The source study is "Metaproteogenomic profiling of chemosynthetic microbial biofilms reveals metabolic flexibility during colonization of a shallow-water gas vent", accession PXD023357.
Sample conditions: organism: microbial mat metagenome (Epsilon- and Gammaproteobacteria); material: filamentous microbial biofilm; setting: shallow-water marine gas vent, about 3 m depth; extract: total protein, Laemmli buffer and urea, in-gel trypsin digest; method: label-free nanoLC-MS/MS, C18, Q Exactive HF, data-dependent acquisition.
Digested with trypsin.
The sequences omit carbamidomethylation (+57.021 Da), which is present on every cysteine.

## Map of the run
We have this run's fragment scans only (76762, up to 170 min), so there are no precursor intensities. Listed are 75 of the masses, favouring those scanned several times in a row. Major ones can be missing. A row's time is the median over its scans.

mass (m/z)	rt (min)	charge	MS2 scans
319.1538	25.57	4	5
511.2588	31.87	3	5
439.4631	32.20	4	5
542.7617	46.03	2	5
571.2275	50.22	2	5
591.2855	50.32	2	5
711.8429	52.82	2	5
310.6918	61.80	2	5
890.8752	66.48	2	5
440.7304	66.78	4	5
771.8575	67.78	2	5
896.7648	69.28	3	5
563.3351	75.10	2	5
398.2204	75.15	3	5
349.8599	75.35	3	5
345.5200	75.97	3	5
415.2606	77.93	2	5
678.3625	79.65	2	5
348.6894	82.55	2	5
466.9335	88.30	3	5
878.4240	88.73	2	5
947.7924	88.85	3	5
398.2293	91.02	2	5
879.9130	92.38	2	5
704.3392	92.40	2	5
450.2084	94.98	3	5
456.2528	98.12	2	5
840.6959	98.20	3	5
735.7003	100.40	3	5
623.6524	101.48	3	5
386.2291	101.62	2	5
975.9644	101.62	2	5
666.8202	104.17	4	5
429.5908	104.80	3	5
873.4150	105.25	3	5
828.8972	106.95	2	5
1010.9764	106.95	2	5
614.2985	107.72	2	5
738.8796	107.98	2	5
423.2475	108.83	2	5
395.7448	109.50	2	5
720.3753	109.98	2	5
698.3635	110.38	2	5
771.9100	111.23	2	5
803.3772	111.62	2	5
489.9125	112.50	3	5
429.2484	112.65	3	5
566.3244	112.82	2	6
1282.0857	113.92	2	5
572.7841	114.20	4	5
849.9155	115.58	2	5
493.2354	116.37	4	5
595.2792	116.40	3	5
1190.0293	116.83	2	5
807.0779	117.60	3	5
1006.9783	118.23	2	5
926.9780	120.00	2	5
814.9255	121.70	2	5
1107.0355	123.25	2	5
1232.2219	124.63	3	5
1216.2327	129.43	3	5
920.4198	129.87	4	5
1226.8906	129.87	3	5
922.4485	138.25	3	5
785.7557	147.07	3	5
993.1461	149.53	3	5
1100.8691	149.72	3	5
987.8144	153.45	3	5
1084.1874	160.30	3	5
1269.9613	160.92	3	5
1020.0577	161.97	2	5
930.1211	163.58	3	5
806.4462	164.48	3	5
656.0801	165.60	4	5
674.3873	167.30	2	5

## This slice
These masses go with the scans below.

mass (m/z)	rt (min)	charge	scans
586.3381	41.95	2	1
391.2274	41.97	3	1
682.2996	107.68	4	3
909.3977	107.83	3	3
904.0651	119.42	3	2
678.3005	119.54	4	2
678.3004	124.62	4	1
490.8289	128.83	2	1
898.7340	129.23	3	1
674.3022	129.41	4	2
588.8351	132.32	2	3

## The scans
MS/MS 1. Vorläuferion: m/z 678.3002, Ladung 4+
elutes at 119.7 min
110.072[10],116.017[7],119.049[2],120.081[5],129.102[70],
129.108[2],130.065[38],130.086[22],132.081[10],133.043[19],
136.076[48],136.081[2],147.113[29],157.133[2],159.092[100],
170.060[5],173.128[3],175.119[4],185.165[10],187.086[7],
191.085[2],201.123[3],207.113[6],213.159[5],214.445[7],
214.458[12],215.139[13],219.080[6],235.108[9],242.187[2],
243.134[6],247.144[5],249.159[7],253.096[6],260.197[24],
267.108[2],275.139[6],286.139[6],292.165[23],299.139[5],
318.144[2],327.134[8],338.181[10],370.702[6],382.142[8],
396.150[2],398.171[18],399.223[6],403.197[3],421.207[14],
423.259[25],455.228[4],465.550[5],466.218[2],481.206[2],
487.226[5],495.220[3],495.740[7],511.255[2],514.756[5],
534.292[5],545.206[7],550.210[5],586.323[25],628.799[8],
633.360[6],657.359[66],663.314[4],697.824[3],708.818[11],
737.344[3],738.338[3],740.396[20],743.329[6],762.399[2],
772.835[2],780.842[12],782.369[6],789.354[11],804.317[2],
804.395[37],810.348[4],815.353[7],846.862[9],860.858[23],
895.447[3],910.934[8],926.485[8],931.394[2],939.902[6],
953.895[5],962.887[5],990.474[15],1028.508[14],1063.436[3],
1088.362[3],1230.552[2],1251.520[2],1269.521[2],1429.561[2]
Hits:
- YKELVEEHPMCSGCWM[Oxidation]AYYIK | almost certain, 99%
What each peak is:
ion	m/z
H immonium	110.072
y1-18	129.102
y1-17	130.086
C(cam) immonium	133.043
Y immonium	136.076
y1	147.113
W immonium	159.092
int. LV-28	185.165
int. M[Oxidation]A-28	191.085
int. AY-28	207.113
int. LV	213.159
int. EL-28	215.139
int. M[Oxidation]A	219.080
int. AY	235.108
y2-18	242.187
int. EL	243.134
y2	260.197
int. EH	267.108
b2-17	275.139
b2	292.165
int. YY-28	299.139
int. YY	327.134
int. M[Oxidation]AY	382.142
int. EEH	396.150
int. AYY	398.171
b3-18	403.197
b3	421.207
y3	423.259
y7-17^2	487.226
int. VEEH	495.220
y7^2	495.740
int. AYYI	511.255
b8^2	514.756
b4	534.292
int. M[Oxidation]AYY	545.206
y4	586.323
b10^2	628.799
b5	633.360
y5	657.359
b11^2	708.818
y6-64	740.396
b12-18^2	743.329
b6	762.399
b13^2	780.842
y6	804.395
b14^2	860.858
b15^2	953.895
y7	990.474
b8	1028.508
y10-64	1230.552

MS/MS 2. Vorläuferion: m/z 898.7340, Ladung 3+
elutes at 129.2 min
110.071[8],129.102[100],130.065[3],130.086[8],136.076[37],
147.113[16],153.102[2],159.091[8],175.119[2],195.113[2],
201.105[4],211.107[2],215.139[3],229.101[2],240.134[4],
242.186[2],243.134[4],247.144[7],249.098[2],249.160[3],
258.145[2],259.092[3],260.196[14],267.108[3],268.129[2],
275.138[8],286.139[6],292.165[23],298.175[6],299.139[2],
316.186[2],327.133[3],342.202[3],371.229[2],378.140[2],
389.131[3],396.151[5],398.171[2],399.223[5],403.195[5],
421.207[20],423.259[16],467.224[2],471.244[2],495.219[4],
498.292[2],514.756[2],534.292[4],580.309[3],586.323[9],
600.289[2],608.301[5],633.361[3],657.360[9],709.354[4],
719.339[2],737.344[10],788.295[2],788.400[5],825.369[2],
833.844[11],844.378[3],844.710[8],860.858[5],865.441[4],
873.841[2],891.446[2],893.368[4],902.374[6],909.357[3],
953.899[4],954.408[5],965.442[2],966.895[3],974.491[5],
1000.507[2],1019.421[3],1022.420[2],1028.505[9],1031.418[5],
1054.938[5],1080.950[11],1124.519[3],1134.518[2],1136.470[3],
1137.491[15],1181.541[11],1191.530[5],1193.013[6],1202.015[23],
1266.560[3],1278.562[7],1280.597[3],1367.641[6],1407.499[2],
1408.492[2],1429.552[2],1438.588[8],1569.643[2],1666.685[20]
Compared with scan 1, this peptide measures about 15.99 Da lighter. The peaks in common include scan 1's b8^2, b14^2, b15^2, y1, y2, y3, y4 and y5. Shifted by that mass: that scan's y6 to 788.400.
Hits:
- YKELVEEHPMCSGCWMAYYIK | almost certain, 99%
What each peak is:
ion	m/z
H immonium	110.071
y1-18	129.102
y1-17	130.086
Y immonium	136.076
y1	147.113
W immonium	159.091
int. PM-28	201.105
b3^2	211.107
int. EL-28	215.139
int. PM	229.101
int. KE-18	240.134
y2-18	242.186
int. EL	243.134
int. EH-18	249.098
int. KE	258.145
int. EE	259.092
y2	260.196
int. EH	267.108
b2-17	275.138
b2	292.165
int. YY-28	299.139
int. YY	327.133
int. ELV	342.202
int. KEL	371.229
int. EEH-18	378.140
int. PMC	389.131
int. EEH	396.151
int. AYY	398.171
b3-18	403.195
b3	421.207
y3	423.259
int. ELVE	471.244
int. VEEH	495.219
b8^2	514.756
b4	534.292
y4	586.323
b5	633.361
y5	657.360
y6	788.400
y13^2	833.844
y20^3	844.378
y20^3 13C	844.710
b14^2	860.858
b7	891.446
y14-18^2	893.368
y14^2	902.374
b15^2	953.899
b15^2 13C	954.408
y15^2	966.895
a8	1000.507
b16^2	1019.421
y16-18^2	1022.420
b8	1028.505
y16^2	1031.418
b17^2	1054.938
y17^2	1080.950
y8	1134.518
b18^2	1136.470
y18^2	1137.491
y9	1191.530
y19-18^2	1193.013
y19^2	1202.015
y10	1278.562
y11	1438.588
y12	1569.643
y13	1666.685

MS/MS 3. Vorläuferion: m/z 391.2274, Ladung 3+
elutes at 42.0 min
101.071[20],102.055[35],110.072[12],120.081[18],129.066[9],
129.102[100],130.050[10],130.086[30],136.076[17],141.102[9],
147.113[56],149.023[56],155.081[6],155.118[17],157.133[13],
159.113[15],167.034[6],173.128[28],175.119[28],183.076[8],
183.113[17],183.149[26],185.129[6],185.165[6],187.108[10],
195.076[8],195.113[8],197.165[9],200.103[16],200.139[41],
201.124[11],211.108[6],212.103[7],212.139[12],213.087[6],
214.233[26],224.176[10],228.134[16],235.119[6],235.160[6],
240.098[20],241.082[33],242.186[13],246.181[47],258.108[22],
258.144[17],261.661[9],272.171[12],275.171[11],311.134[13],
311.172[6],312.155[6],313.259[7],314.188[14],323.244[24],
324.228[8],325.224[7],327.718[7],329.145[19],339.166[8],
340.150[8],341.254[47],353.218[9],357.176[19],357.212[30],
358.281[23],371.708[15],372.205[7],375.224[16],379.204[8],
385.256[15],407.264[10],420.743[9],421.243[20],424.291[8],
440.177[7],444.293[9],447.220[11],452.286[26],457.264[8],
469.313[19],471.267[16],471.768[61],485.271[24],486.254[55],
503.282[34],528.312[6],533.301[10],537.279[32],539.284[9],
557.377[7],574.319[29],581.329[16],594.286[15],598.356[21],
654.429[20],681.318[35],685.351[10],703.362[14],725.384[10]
Hits:
- KLVQEAQEVK | almost certain, 99%
What each peak is:
ion	m/z
Q immonium	101.071
E immonium	102.055
y1-18	129.102
y1-17	130.086
y1	147.113
b2-18	224.176
b4^2	235.160
b2	242.186
y2	246.181
int. QEA-18	311.134
a3	313.259
b3-18	323.244
b3-17	324.228
int. QEA	329.145
int. VQE-18	339.166
b3	341.254
int. VQE	357.176
y3-18	357.212
y3	375.224
b4-17	452.286
b4	469.313
y4-18	485.271
y4-17	486.254
y4	503.282
y5	574.319
b5-17	581.329
b5	598.356
y6-18	685.351
y6	703.362

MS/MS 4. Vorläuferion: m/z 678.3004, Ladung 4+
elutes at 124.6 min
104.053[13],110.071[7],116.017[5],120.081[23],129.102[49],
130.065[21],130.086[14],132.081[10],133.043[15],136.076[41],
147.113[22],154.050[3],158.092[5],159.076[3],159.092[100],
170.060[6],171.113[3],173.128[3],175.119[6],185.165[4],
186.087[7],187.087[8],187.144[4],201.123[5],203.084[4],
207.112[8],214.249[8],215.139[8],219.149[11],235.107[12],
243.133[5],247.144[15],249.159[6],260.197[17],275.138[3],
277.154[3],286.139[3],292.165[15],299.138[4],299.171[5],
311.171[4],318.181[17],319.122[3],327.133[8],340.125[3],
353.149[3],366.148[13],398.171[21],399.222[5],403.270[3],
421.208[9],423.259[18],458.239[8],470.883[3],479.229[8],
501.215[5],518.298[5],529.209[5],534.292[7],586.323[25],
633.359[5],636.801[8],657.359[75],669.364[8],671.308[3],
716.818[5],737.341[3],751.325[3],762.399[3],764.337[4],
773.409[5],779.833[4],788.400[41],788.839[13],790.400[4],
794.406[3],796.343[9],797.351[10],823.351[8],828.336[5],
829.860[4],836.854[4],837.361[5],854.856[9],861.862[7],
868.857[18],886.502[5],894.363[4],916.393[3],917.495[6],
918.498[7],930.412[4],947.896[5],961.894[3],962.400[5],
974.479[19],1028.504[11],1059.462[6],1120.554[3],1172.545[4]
The same precursor as scan 1, but 5 min later. A modification may sit on another residue here, which would move the fragments between the two sites. The peaks in common include that scan's b5, b6, b8, y1, y2, y3, y4 and y5.
Hits:
- YKELVEEHPM[Oxidation]CSGCWMAYYIK | almost certain, 99%
What each peak is:
ion	m/z
M immonium	104.053
H immonium	110.071
y1-18	129.102
y1-17	130.086
C(cam) immonium	133.043
Y immonium	136.076
y1	147.113
W immonium	159.092
int. MA	203.084
int. AY-28	207.112
int. EL-28	215.139
int. AY	235.107
int. EL	243.133
int. YI-28	249.159
y2	260.197
b2-17	275.138
int. YI	277.154
b2	292.165
int. YY-28	299.138
int. YY	327.133
int. MAY	366.148
int. AYY	398.171
b3	421.208
y3	423.259
y7-17^2	479.229
int. MAYY	529.209
b4	534.292
y4	586.323
b5	633.359
b10^2	636.801
y5	657.359
b11^2	716.818
b12-18^2	751.325
b6	762.399
b13-18^2	779.833
y6	788.400
b13^2	788.839
b14^2	868.857
b15^2	961.894
b15^2 13C	962.400
y7	974.479
b8	1028.504

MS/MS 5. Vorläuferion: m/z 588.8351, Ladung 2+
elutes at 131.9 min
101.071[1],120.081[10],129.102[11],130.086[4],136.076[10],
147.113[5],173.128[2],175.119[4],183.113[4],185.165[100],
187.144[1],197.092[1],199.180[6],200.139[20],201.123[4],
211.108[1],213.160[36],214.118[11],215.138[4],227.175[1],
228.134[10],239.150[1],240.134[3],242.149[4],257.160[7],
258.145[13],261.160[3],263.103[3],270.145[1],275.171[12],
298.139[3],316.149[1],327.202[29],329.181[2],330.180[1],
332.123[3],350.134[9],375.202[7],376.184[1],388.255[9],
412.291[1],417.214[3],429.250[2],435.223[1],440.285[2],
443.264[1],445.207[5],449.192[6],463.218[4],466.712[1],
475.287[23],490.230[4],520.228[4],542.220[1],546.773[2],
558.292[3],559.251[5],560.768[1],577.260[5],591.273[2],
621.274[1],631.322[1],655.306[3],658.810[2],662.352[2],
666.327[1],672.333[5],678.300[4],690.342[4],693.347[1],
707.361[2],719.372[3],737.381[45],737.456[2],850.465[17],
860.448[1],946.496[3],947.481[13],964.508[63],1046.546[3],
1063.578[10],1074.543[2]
Hits:
- IVNLFDSLQK | about even, 50%
- IVNIFDSLQK | about even, 50%
Leucine and isoleucine cannot be told apart here.
What each peak is for the first candidate:
ion	m/z
Q immonium	101.071
F immonium	120.081
y1-18	129.102
y1-17	130.086
y1	147.113
int. SL-28	173.128
int. SL-18	183.113
a2	185.165
int. NL-28	200.139
int. SL	201.123
b2	213.160
int. VN	214.118
int. NL	228.134
int. LQ	242.149
y2-18	257.160
y2-17	258.145
int. LF	261.160
int. FD	263.103
y2	275.171
int. DSL-18	298.139
int. DSL	316.149
b3	327.202
int. SLQ	329.181
int. FDS-18	332.123
int. FDS	350.134
int. NLF	375.202
int. LFD	376.184
y3	388.255
a4	412.291
b4	440.285
int. LFDS	463.218
y4	475.287
int. NLFD	490.230
y6-18	719.372
y6	737.381
y7	850.465
y8-18	946.496
y8-17	947.481
y8	964.508
y9-17	1046.546
y9	1063.578

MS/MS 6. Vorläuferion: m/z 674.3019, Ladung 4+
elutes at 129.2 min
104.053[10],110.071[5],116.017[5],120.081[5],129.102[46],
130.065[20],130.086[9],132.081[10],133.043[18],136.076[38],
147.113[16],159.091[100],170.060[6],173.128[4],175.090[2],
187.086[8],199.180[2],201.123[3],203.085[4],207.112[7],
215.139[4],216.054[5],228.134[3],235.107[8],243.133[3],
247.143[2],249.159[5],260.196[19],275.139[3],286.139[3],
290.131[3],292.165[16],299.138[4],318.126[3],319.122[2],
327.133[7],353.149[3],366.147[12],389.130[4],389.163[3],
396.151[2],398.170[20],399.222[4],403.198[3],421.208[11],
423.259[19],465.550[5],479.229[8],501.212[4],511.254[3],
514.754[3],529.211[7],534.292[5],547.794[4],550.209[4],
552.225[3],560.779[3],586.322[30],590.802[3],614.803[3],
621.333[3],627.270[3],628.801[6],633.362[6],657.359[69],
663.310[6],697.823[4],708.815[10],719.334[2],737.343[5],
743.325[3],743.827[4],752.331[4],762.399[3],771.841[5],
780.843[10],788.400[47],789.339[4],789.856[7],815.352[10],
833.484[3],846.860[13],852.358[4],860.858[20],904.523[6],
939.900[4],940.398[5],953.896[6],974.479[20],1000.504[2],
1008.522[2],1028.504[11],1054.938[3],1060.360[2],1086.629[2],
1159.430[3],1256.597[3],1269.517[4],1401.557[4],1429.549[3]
The same neutral mass as scan 2, at another charge and at about the same time. The peaks in common include that scan's b15^2, b17^2, y1, y2, y3, y4, y5 and y6.
Hits:
- YKELVEEHPMCSGCWMAYYIK | almost certain, 99%
What each peak is:
ion	m/z
M immonium	104.053
H immonium	110.071
y1-18	129.102
y1-17	130.086
C(cam) immonium	133.043
Y immonium	136.076
y1	147.113
W immonium	159.091
int. MA-28	175.090
int. MA	203.085
int. AY-28	207.112
int. EL-28	215.139
int. AY	235.107
int. EL	243.133
y2	260.196
b2-17	275.139
int. WM-28	290.131
b2	292.165
int. YY-28	299.138
int. WM	318.126
int. YY	327.133
int. MAY	366.147
int. PMC	389.130
int. WMA	389.163
int. EEH	396.151
int. AYY	398.170
b3-18	403.198
b3	421.208
y3	423.259
y7-17^2	479.229
int. AYYI	511.254
b8^2	514.754
int. MAYY	529.211
b4	534.292
int. WMAY	552.225
y4	586.322
b10^2	628.801
b5	633.362
y5	657.359
b11^2	708.815
b12-18^2	743.325
b12-18^2 13C	743.827
b12^2	752.331
b6	762.399
b13-18^2	771.841
b13^2	780.843
y6	788.400
b14^2	860.858
b15^2	953.896
y7	974.479
a8	1000.504
b8	1028.504
b17^2	1054.938
b10	1256.597

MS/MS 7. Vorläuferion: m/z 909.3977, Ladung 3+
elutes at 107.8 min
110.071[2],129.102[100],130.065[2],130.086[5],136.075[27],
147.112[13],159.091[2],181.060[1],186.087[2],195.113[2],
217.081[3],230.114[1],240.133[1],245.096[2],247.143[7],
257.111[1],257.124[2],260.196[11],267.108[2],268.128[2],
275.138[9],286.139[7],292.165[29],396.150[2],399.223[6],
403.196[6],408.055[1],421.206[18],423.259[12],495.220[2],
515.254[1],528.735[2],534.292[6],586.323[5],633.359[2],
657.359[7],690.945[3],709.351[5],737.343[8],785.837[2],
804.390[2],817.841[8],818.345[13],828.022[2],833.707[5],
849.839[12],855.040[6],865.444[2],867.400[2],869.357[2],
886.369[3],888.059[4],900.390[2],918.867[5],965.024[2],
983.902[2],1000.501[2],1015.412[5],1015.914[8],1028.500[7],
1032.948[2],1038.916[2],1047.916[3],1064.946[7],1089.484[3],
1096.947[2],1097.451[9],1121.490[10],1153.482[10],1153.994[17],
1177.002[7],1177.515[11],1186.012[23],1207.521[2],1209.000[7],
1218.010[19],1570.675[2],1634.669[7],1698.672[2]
Against scan 4, the neutral mass is about 16.00 Da heavier. Shared peaks include scan 4's b4, b5, b8, y1, y2, y3, y4 and y5. Moved by the same mass: scan 4's y6 to 804.390.
Hits:
- YKELVEEHPM[Oxidation]CSGCWM[Oxidation]AYYIK | almost certain, 99%
What each peak is:
ion	m/z
H immonium	110.071
y1-18	129.102
y1-17	130.086
Y immonium	136.075
y1	147.112
W immonium	159.091
y2	260.196
b2-17	275.138
b2	292.165
int. EEH	396.150
b3-18	403.196
b3	421.206
y3	423.259
int. VEEH	495.220
b4	534.292
y4	586.323
b5	633.359
y5	657.359
y6	804.390
y13-64^2	817.841
y13-64^2 13C	818.345
y13^2	849.839
y20^3	855.040
precursor-64^3	888.059
a8	1000.501
b8	1028.500
y17-64^2	1064.946
y17^2	1096.947
y18-64^2	1121.490
y18^2	1153.482
y18^2 13C	1153.994
y19-64^2	1186.012
y9	1207.521
y19-18^2	1209.000
y19^2	1218.010
y13-64	1634.669
y13	1698.672

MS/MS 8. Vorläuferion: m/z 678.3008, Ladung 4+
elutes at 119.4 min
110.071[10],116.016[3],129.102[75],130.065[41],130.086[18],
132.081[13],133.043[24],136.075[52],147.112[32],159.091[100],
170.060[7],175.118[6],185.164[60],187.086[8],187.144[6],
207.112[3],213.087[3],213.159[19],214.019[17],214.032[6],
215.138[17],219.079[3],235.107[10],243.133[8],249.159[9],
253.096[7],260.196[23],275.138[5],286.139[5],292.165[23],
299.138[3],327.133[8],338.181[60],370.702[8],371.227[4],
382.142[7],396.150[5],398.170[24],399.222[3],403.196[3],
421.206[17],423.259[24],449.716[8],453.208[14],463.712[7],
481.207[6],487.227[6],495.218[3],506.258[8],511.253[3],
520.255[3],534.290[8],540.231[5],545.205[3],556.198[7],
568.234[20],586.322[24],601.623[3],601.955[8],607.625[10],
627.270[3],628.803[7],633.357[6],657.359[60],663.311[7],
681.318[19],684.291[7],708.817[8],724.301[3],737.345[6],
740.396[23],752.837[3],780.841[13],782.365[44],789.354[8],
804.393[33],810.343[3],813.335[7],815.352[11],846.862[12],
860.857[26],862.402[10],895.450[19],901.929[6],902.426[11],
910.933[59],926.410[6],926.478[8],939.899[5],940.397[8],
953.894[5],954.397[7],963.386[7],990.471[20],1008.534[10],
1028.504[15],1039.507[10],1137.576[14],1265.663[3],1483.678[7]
The same precursor as scan 4, but 5 min earlier. A modification may sit on another residue here, which would move the fragments between the two sites. The peaks in common include scan 4's b4, b5, b8, y1, y2, y3, y4 and y5.
Hits:
- YKELVEEHPMCSGCWM[Oxidation]AYYIK | almost certain, 99%
What each peak is:
ion	m/z
H immonium	110.071
y1-18	129.102
y1-17	130.086
C(cam) immonium	133.043
Y immonium	136.075
y1	147.112
W immonium	159.091
y2	260.196
b2-17	275.138
b2	292.165
int. KEL	371.227
int. M[Oxidation]AY	382.142
int. EEH	396.150
int. AYY	398.170
b3-18	403.196
b3	421.206
y3	423.259
y7-17^2	487.227
int. VEEH	495.218
int. AYYI	511.253
b4	534.290
int. M[Oxidation]AYY	545.205
y4	586.322
b10^2	628.803
b5	633.357
y5	657.359
b11^2	708.817
y6-64	740.396
b13^2	780.841
y6	804.393
b14^2	860.857
y7-64	926.478
b15^2	953.894
b15^2 13C	954.397
y7	990.471
b8	1028.504

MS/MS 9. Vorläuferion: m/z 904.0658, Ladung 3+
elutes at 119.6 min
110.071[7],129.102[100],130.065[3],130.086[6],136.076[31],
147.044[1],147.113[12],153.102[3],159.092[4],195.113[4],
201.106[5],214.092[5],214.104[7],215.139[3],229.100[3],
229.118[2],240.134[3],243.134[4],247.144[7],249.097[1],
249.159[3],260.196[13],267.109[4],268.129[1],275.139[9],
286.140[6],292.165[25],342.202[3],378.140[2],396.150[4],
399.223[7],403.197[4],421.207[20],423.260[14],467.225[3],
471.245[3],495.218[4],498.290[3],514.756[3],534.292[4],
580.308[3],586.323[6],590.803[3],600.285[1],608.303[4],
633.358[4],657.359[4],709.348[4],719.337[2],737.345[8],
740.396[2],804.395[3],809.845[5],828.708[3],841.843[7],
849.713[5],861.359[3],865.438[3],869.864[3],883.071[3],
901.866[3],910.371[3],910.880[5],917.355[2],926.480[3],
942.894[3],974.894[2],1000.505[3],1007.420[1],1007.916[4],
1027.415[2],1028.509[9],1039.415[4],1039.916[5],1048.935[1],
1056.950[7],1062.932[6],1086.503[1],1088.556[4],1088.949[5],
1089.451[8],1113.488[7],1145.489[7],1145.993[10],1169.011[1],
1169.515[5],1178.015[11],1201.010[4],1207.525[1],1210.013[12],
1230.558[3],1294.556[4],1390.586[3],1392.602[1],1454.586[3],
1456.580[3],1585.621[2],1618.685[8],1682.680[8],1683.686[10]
Same neutral mass as scan 8, at another charge and at about the same time. Recurring here: that scan's b5, b8, y1, y2, y3, y4, y5 and y6.
Hits:
- YKELVEEHPMCSGCWM[Oxidation]AYYIK | almost certain, 99%
What each peak is:
ion	m/z
H immonium	110.071
y1-18	129.102
y1-17	130.086
Y immonium	136.076
y1	147.113
W immonium	159.092
int. PM-28	201.106
int. EL-28	215.139
int. PM	229.100
int. VE	229.118
int. EL	243.134
int. EH-18	249.097
y2	260.196
int. EH	267.109
b2-17	275.139
b2	292.165
int. ELV	342.202
int. EEH-18	378.140
int. EEH	396.150
b3-18	403.197
b3	421.207
y3	423.260
int. ELVE	471.245
int. VEEH	495.218
b8^2	514.756
b4	534.292
y4	586.323
b5	633.358
y5	657.359
y6-64	740.396
y6	804.395
y13-64^2	809.845
y13^2	841.843
y20^3	849.713
y14-17^2	901.866
y14^2	910.371
y14^2 13C	910.880
y7-64	926.480
y15-64^2	942.894
y15^2	974.894
a8	1000.505
y16-64^2	1007.420
b16^2	1027.415
b8	1028.509
y16^2	1039.415
y16^2 13C	1039.916
y17-64^2	1056.950
b17^2	1062.932
y8-64	1086.503
y17^2	1088.949
y17^2 13C	1089.451
y18-64^2	1113.488
y18^2	1145.489
y18^2 13C	1145.993
y19-64^2	1178.015
y19-18^2	1201.010
y9	1207.525
y19^2	1210.013
y10-64	1230.558
y10	1294.556
y11-64	1390.586
y11	1454.586
y12	1585.621
y13-64	1618.685
y13	1682.680
y13 13C	1683.686

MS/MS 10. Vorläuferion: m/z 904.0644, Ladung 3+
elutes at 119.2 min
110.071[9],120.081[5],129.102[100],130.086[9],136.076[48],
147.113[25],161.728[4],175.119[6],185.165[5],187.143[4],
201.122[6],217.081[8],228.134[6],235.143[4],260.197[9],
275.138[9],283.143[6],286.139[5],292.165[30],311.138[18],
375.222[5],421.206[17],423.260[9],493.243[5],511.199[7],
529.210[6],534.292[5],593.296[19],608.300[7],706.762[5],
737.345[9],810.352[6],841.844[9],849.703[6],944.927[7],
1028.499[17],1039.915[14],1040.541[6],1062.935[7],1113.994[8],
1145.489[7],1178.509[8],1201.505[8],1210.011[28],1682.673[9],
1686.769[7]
The same neutral mass as scan 1, at another charge and at about the same time. Shared peaks include scan 1's b2, b3, b4, b8, y1, y2 and y3.
Hits:
- YKELVEEHPMCSGCWM[Oxidation]AYYIK | about even, 55%
- YKELVEEHPM[Oxidation]CSGCWMAYYIK | less likely, 35%
The site of the modification is ambiguous.
What each peak is for the first candidate:
ion	m/z
H immonium	110.071
y1-18	129.102
y1-17	130.086
Y immonium	136.076
y1	147.113
y2	260.197
b2-17	275.138
b2	292.165
b3	421.206
y3	423.260
b4	534.292
y13^2	841.844
y20^3	849.703
b8	1028.499
b17^2	1062.935
y18^2	1145.489
y19-17^2	1201.505
y19^2	1210.011
y13	1682.673

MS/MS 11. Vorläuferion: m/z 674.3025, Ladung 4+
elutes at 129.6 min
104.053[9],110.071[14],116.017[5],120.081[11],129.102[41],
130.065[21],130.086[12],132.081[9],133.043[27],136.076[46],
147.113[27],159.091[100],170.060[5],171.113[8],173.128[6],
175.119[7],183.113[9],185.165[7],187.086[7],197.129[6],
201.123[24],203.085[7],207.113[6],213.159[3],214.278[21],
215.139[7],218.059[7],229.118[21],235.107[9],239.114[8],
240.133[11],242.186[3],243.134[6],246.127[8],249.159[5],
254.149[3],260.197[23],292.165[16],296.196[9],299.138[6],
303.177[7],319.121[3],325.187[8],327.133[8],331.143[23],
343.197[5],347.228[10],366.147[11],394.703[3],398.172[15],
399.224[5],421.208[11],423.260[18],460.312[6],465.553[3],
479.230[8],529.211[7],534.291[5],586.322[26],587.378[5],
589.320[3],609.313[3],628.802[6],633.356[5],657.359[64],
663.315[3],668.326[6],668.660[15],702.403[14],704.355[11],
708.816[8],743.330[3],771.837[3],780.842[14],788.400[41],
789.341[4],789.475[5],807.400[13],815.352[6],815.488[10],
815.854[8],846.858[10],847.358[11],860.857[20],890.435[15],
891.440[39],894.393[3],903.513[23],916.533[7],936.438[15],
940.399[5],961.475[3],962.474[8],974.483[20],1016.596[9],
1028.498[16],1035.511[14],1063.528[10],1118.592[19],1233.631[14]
The same neutral mass as scan 2, at another charge and at about the same time. Recurring here: that scan's b8, b14^2, y1, y2, y3, y4, y5 and y6.
Hits:
- YKELVEEHPMCSGCWMAYYIK | almost certain, 99%
What each peak is:
ion	m/z
M immonium	104.053
H immonium	110.071
y1-18	129.102
y1-17	130.086
C(cam) immonium	133.043
Y immonium	136.076
y1	147.113
W immonium	159.091
int. LV-28	185.165
int. VE-28	201.123
int. MA	203.085
int. AY-28	207.113
int. LV	213.159
int. EL-28	215.139
int. GC	218.059
int. VE	229.118
int. AY	235.107
y2-18	242.186
int. EL	243.134
y2	260.197
b2	292.165
int. YY-28	299.138
int. YY	327.133
int. MAY	366.147
y6^2	394.703
int. AYY	398.172
b3	421.208
y3	423.260
y7-17^2	479.230
int. MAYY	529.211
b4	534.291
y4	586.322
b10^2	628.802
b5	633.356
y5	657.359
b11^2	708.816
b12-18^2	743.330
b13-18^2	771.837
b13^2	780.842
y6	788.400
b14^2	860.857
b7	891.440
y7	974.483
b8	1028.498

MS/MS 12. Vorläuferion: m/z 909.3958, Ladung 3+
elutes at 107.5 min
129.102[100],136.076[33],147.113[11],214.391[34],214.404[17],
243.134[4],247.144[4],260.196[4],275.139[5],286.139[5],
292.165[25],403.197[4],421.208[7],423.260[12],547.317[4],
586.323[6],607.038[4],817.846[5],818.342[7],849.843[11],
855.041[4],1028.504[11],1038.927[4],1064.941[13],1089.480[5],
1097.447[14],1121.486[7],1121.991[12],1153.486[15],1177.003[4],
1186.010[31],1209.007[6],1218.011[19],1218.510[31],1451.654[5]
Same precursor as scan 7 and at about the same time. Shared peaks include scan 7's y1, y2, y3, y4, y13^2, y18^2, y19^2 and y20^3.
Hits:
- YKELVEEHPM[Oxidation]CSGCWM[Oxidation]AYYIK | highly likely, 90%
What each peak is:
ion	m/z
y1-18	129.102
Y immonium	136.076
y1	147.113
y2	260.196
b2-17	275.139
b2	292.165
b3-18	403.197
b3	421.208
y3	423.260
y4	586.323
y13-64^2	817.846
y13-64^2 13C	818.342
y13^2	849.843
y20^3	855.041
b8	1028.504
y18-64^2	1121.486
y18-64^2 13C	1121.991
y18^2	1153.486
y19-64^2	1186.010
y19-18^2	1209.007
y19^2	1218.011
y19^2 13C	1218.510

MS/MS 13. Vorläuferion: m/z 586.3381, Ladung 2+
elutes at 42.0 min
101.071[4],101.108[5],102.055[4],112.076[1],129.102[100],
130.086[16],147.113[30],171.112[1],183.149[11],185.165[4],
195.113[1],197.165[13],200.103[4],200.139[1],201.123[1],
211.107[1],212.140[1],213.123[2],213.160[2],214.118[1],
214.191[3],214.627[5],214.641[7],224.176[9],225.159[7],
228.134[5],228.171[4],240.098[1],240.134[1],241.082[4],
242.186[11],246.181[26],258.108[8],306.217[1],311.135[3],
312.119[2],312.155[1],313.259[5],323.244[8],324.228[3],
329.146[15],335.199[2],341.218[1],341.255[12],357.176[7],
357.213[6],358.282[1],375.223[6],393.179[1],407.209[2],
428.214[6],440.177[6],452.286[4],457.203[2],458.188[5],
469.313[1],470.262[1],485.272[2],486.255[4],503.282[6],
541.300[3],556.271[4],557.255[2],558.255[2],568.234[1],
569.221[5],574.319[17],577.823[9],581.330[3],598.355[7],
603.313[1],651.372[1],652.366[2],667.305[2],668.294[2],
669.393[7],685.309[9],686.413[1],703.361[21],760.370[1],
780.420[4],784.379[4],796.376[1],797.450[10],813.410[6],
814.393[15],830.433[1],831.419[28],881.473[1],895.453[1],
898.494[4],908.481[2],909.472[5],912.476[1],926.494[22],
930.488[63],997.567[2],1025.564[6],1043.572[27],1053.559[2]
The same neutral mass as scan 3, at another charge and at about the same time. Recurring here: that scan's b4, b5, y1, y2, y3, y4, y5 and y6.
Hits:
- KLVQEAQEVK | almost certain, 99%
What each peak is:
ion	m/z
Q immonium	101.071
a1	101.108
E immonium	102.055
y1-18	129.102
y1-17	130.086
y1	147.113
int. LV-28	185.165
int. AQ	200.103
int. VQ-28	200.139
int. LV	213.160
a2	214.191
b2-18	224.176
b2-17	225.159
int. VQ	228.134
y2-18	228.171
int. QE-18	240.098
b2	242.186
y2	246.181
int. QE	258.108
int. QEA-18	311.135
a3	313.259
b3-18	323.244
b3-17	324.228
int. QEA	329.146
b6^2	335.199
int. LVQ	341.218
b3	341.255
int. VQE	357.176
y3-18	357.213
y3	375.223
y7-18^2	407.209
int. VQEA	428.214
b4-17	452.286
int. QEAQ	457.203
int. EAQE	458.188
b4	469.313
int. LVQE	470.262
y4-18	485.272
y4-17	486.255
y4	503.282
y5	574.319
precursor-17^2	577.823
b5-17	581.330
b5	598.355
b6-17	652.366
b6	669.393
y6	703.361
b7-17	780.420
b7	797.450
y7-18	813.410
y7-17	814.393
y7	831.419
a8	898.494
b8-18	908.481
b8-17	909.472
y8-18	912.476
b8	926.494
y8	930.488
a9	997.567
b9	1025.564
y9	1043.572

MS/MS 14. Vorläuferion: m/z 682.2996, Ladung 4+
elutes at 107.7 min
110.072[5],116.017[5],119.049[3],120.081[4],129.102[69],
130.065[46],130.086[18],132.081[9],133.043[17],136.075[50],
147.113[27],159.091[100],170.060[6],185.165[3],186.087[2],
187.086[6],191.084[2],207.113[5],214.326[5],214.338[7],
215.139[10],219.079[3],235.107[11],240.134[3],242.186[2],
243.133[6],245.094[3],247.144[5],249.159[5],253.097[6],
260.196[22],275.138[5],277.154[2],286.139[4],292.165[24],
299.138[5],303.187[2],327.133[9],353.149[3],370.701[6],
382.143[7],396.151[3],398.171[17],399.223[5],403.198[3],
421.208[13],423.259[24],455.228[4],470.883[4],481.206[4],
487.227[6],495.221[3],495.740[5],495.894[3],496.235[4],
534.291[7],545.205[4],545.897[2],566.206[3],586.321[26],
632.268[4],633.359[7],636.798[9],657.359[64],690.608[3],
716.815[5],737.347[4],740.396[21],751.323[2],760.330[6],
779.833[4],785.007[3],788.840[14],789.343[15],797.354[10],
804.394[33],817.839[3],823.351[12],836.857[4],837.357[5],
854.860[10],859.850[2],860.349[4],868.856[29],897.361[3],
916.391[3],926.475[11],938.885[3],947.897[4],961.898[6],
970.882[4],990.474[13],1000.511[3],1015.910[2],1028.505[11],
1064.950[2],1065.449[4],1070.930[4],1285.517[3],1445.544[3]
The same neutral mass as scan 7, in a different charge state and at about the same time. Shared peaks include scan 7's b5, b8, y1, y2, y3, y4, y5 and y6.
Hits:
- YKELVEEHPM[Oxidation]CSGCWM[Oxidation]AYYIK | almost certain, 99%
What each peak is:
ion	m/z
H immonium	110.072
y1-18	129.102
y1-17	130.086
C(cam) immonium	133.043
Y immonium	136.075
y1	147.113
W immonium	159.091
int. M[Oxidation]A-28	191.084
int. AY-28	207.113
int. EL-28	215.139
int. M[Oxidation]A	219.079
int. AY	235.107
y2-18	242.186
int. EL	243.133
int. PM[Oxidation]	245.094
int. YI-28	249.159
y2	260.196
b2-17	275.138
int. YI	277.154
b2	292.165
int. YY-28	299.138
int. YY	327.133
int. M[Oxidation]AY	382.143
int. EEH	396.151
int. AYY	398.171
b3-18	403.198
b3	421.208
y3	423.259
y7-17^2	487.227
int. VEEH	495.221
y7^2	495.740
b4	534.291
int. M[Oxidation]AYY	545.205
y4	586.321
b5	633.359
b10^2	636.798
y5	657.359
b16^3	690.608
b11^2	716.815
y6-64	740.396
b12-18^2	751.323
b12^2	760.330
b13-18^2	779.833
b13^2	788.840
b13^2 13C	789.343
y6	804.394
b14-18^2	859.850
b14-17^2	860.349
b14^2	868.856
y7-64	926.475
b15^2	961.898
y7	990.474
a8	1000.511
b8	1028.505
b17^2	1070.930

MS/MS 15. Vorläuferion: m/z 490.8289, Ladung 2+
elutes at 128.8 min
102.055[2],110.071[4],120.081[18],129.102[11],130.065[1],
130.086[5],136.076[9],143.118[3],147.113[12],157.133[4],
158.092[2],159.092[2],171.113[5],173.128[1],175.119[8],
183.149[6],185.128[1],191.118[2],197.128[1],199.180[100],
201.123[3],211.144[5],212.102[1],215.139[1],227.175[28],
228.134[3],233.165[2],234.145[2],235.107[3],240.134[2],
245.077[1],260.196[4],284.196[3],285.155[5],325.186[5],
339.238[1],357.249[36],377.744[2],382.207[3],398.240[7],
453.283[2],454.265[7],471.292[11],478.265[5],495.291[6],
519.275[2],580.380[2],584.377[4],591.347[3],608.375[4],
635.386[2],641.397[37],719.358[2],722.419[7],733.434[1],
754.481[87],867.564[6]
Hits:
- LILGINPIK | almost certain, 99%
What each peak is:
ion	m/z
y1-18	129.102
y1-17	130.086
int. LG-28	143.118
y1	147.113
int. LG	171.113
int. PI-28	183.149
a2	199.180
int. PI	211.144
int. NP	212.102
b2	227.175
int. IN	228.134
y2	260.196
int. ILG	284.196
int. GIN	285.155
int. INP	325.186
y3-18	339.238
y3	357.249
y7^2	377.744
int. GINP	382.207
int. LGIN	398.240
y4-18	453.283
y4-17	454.265
y4	471.292
y5	584.377
y6	641.397
y7	754.481
y8	867.564

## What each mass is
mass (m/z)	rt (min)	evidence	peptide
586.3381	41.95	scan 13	KLVQEAQEVK
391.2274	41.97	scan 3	KLVQEAQEVK
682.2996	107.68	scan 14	YKELVEEHPM[Oxidation]CSGCWM[Oxidation]AYYIK
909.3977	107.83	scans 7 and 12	YKELVEEHPM[Oxidation]CSGCWM[Oxidation]AYYIK
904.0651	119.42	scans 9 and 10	YKELVEEHPMCSGCWM[Oxidation]AYYIK
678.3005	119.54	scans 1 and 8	YKELVEEHPMCSGCWM[Oxidation]AYYIK
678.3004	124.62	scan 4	YKELVEEHPM[Oxidation]CSGCWMAYYIK
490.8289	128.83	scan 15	LILGINPIK
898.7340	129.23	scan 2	YKELVEEHPMCSGCWMAYYIK
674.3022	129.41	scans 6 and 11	YKELVEEHPMCSGCWMAYYIK
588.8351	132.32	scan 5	IVNLFDSLQK (I or L uncertain)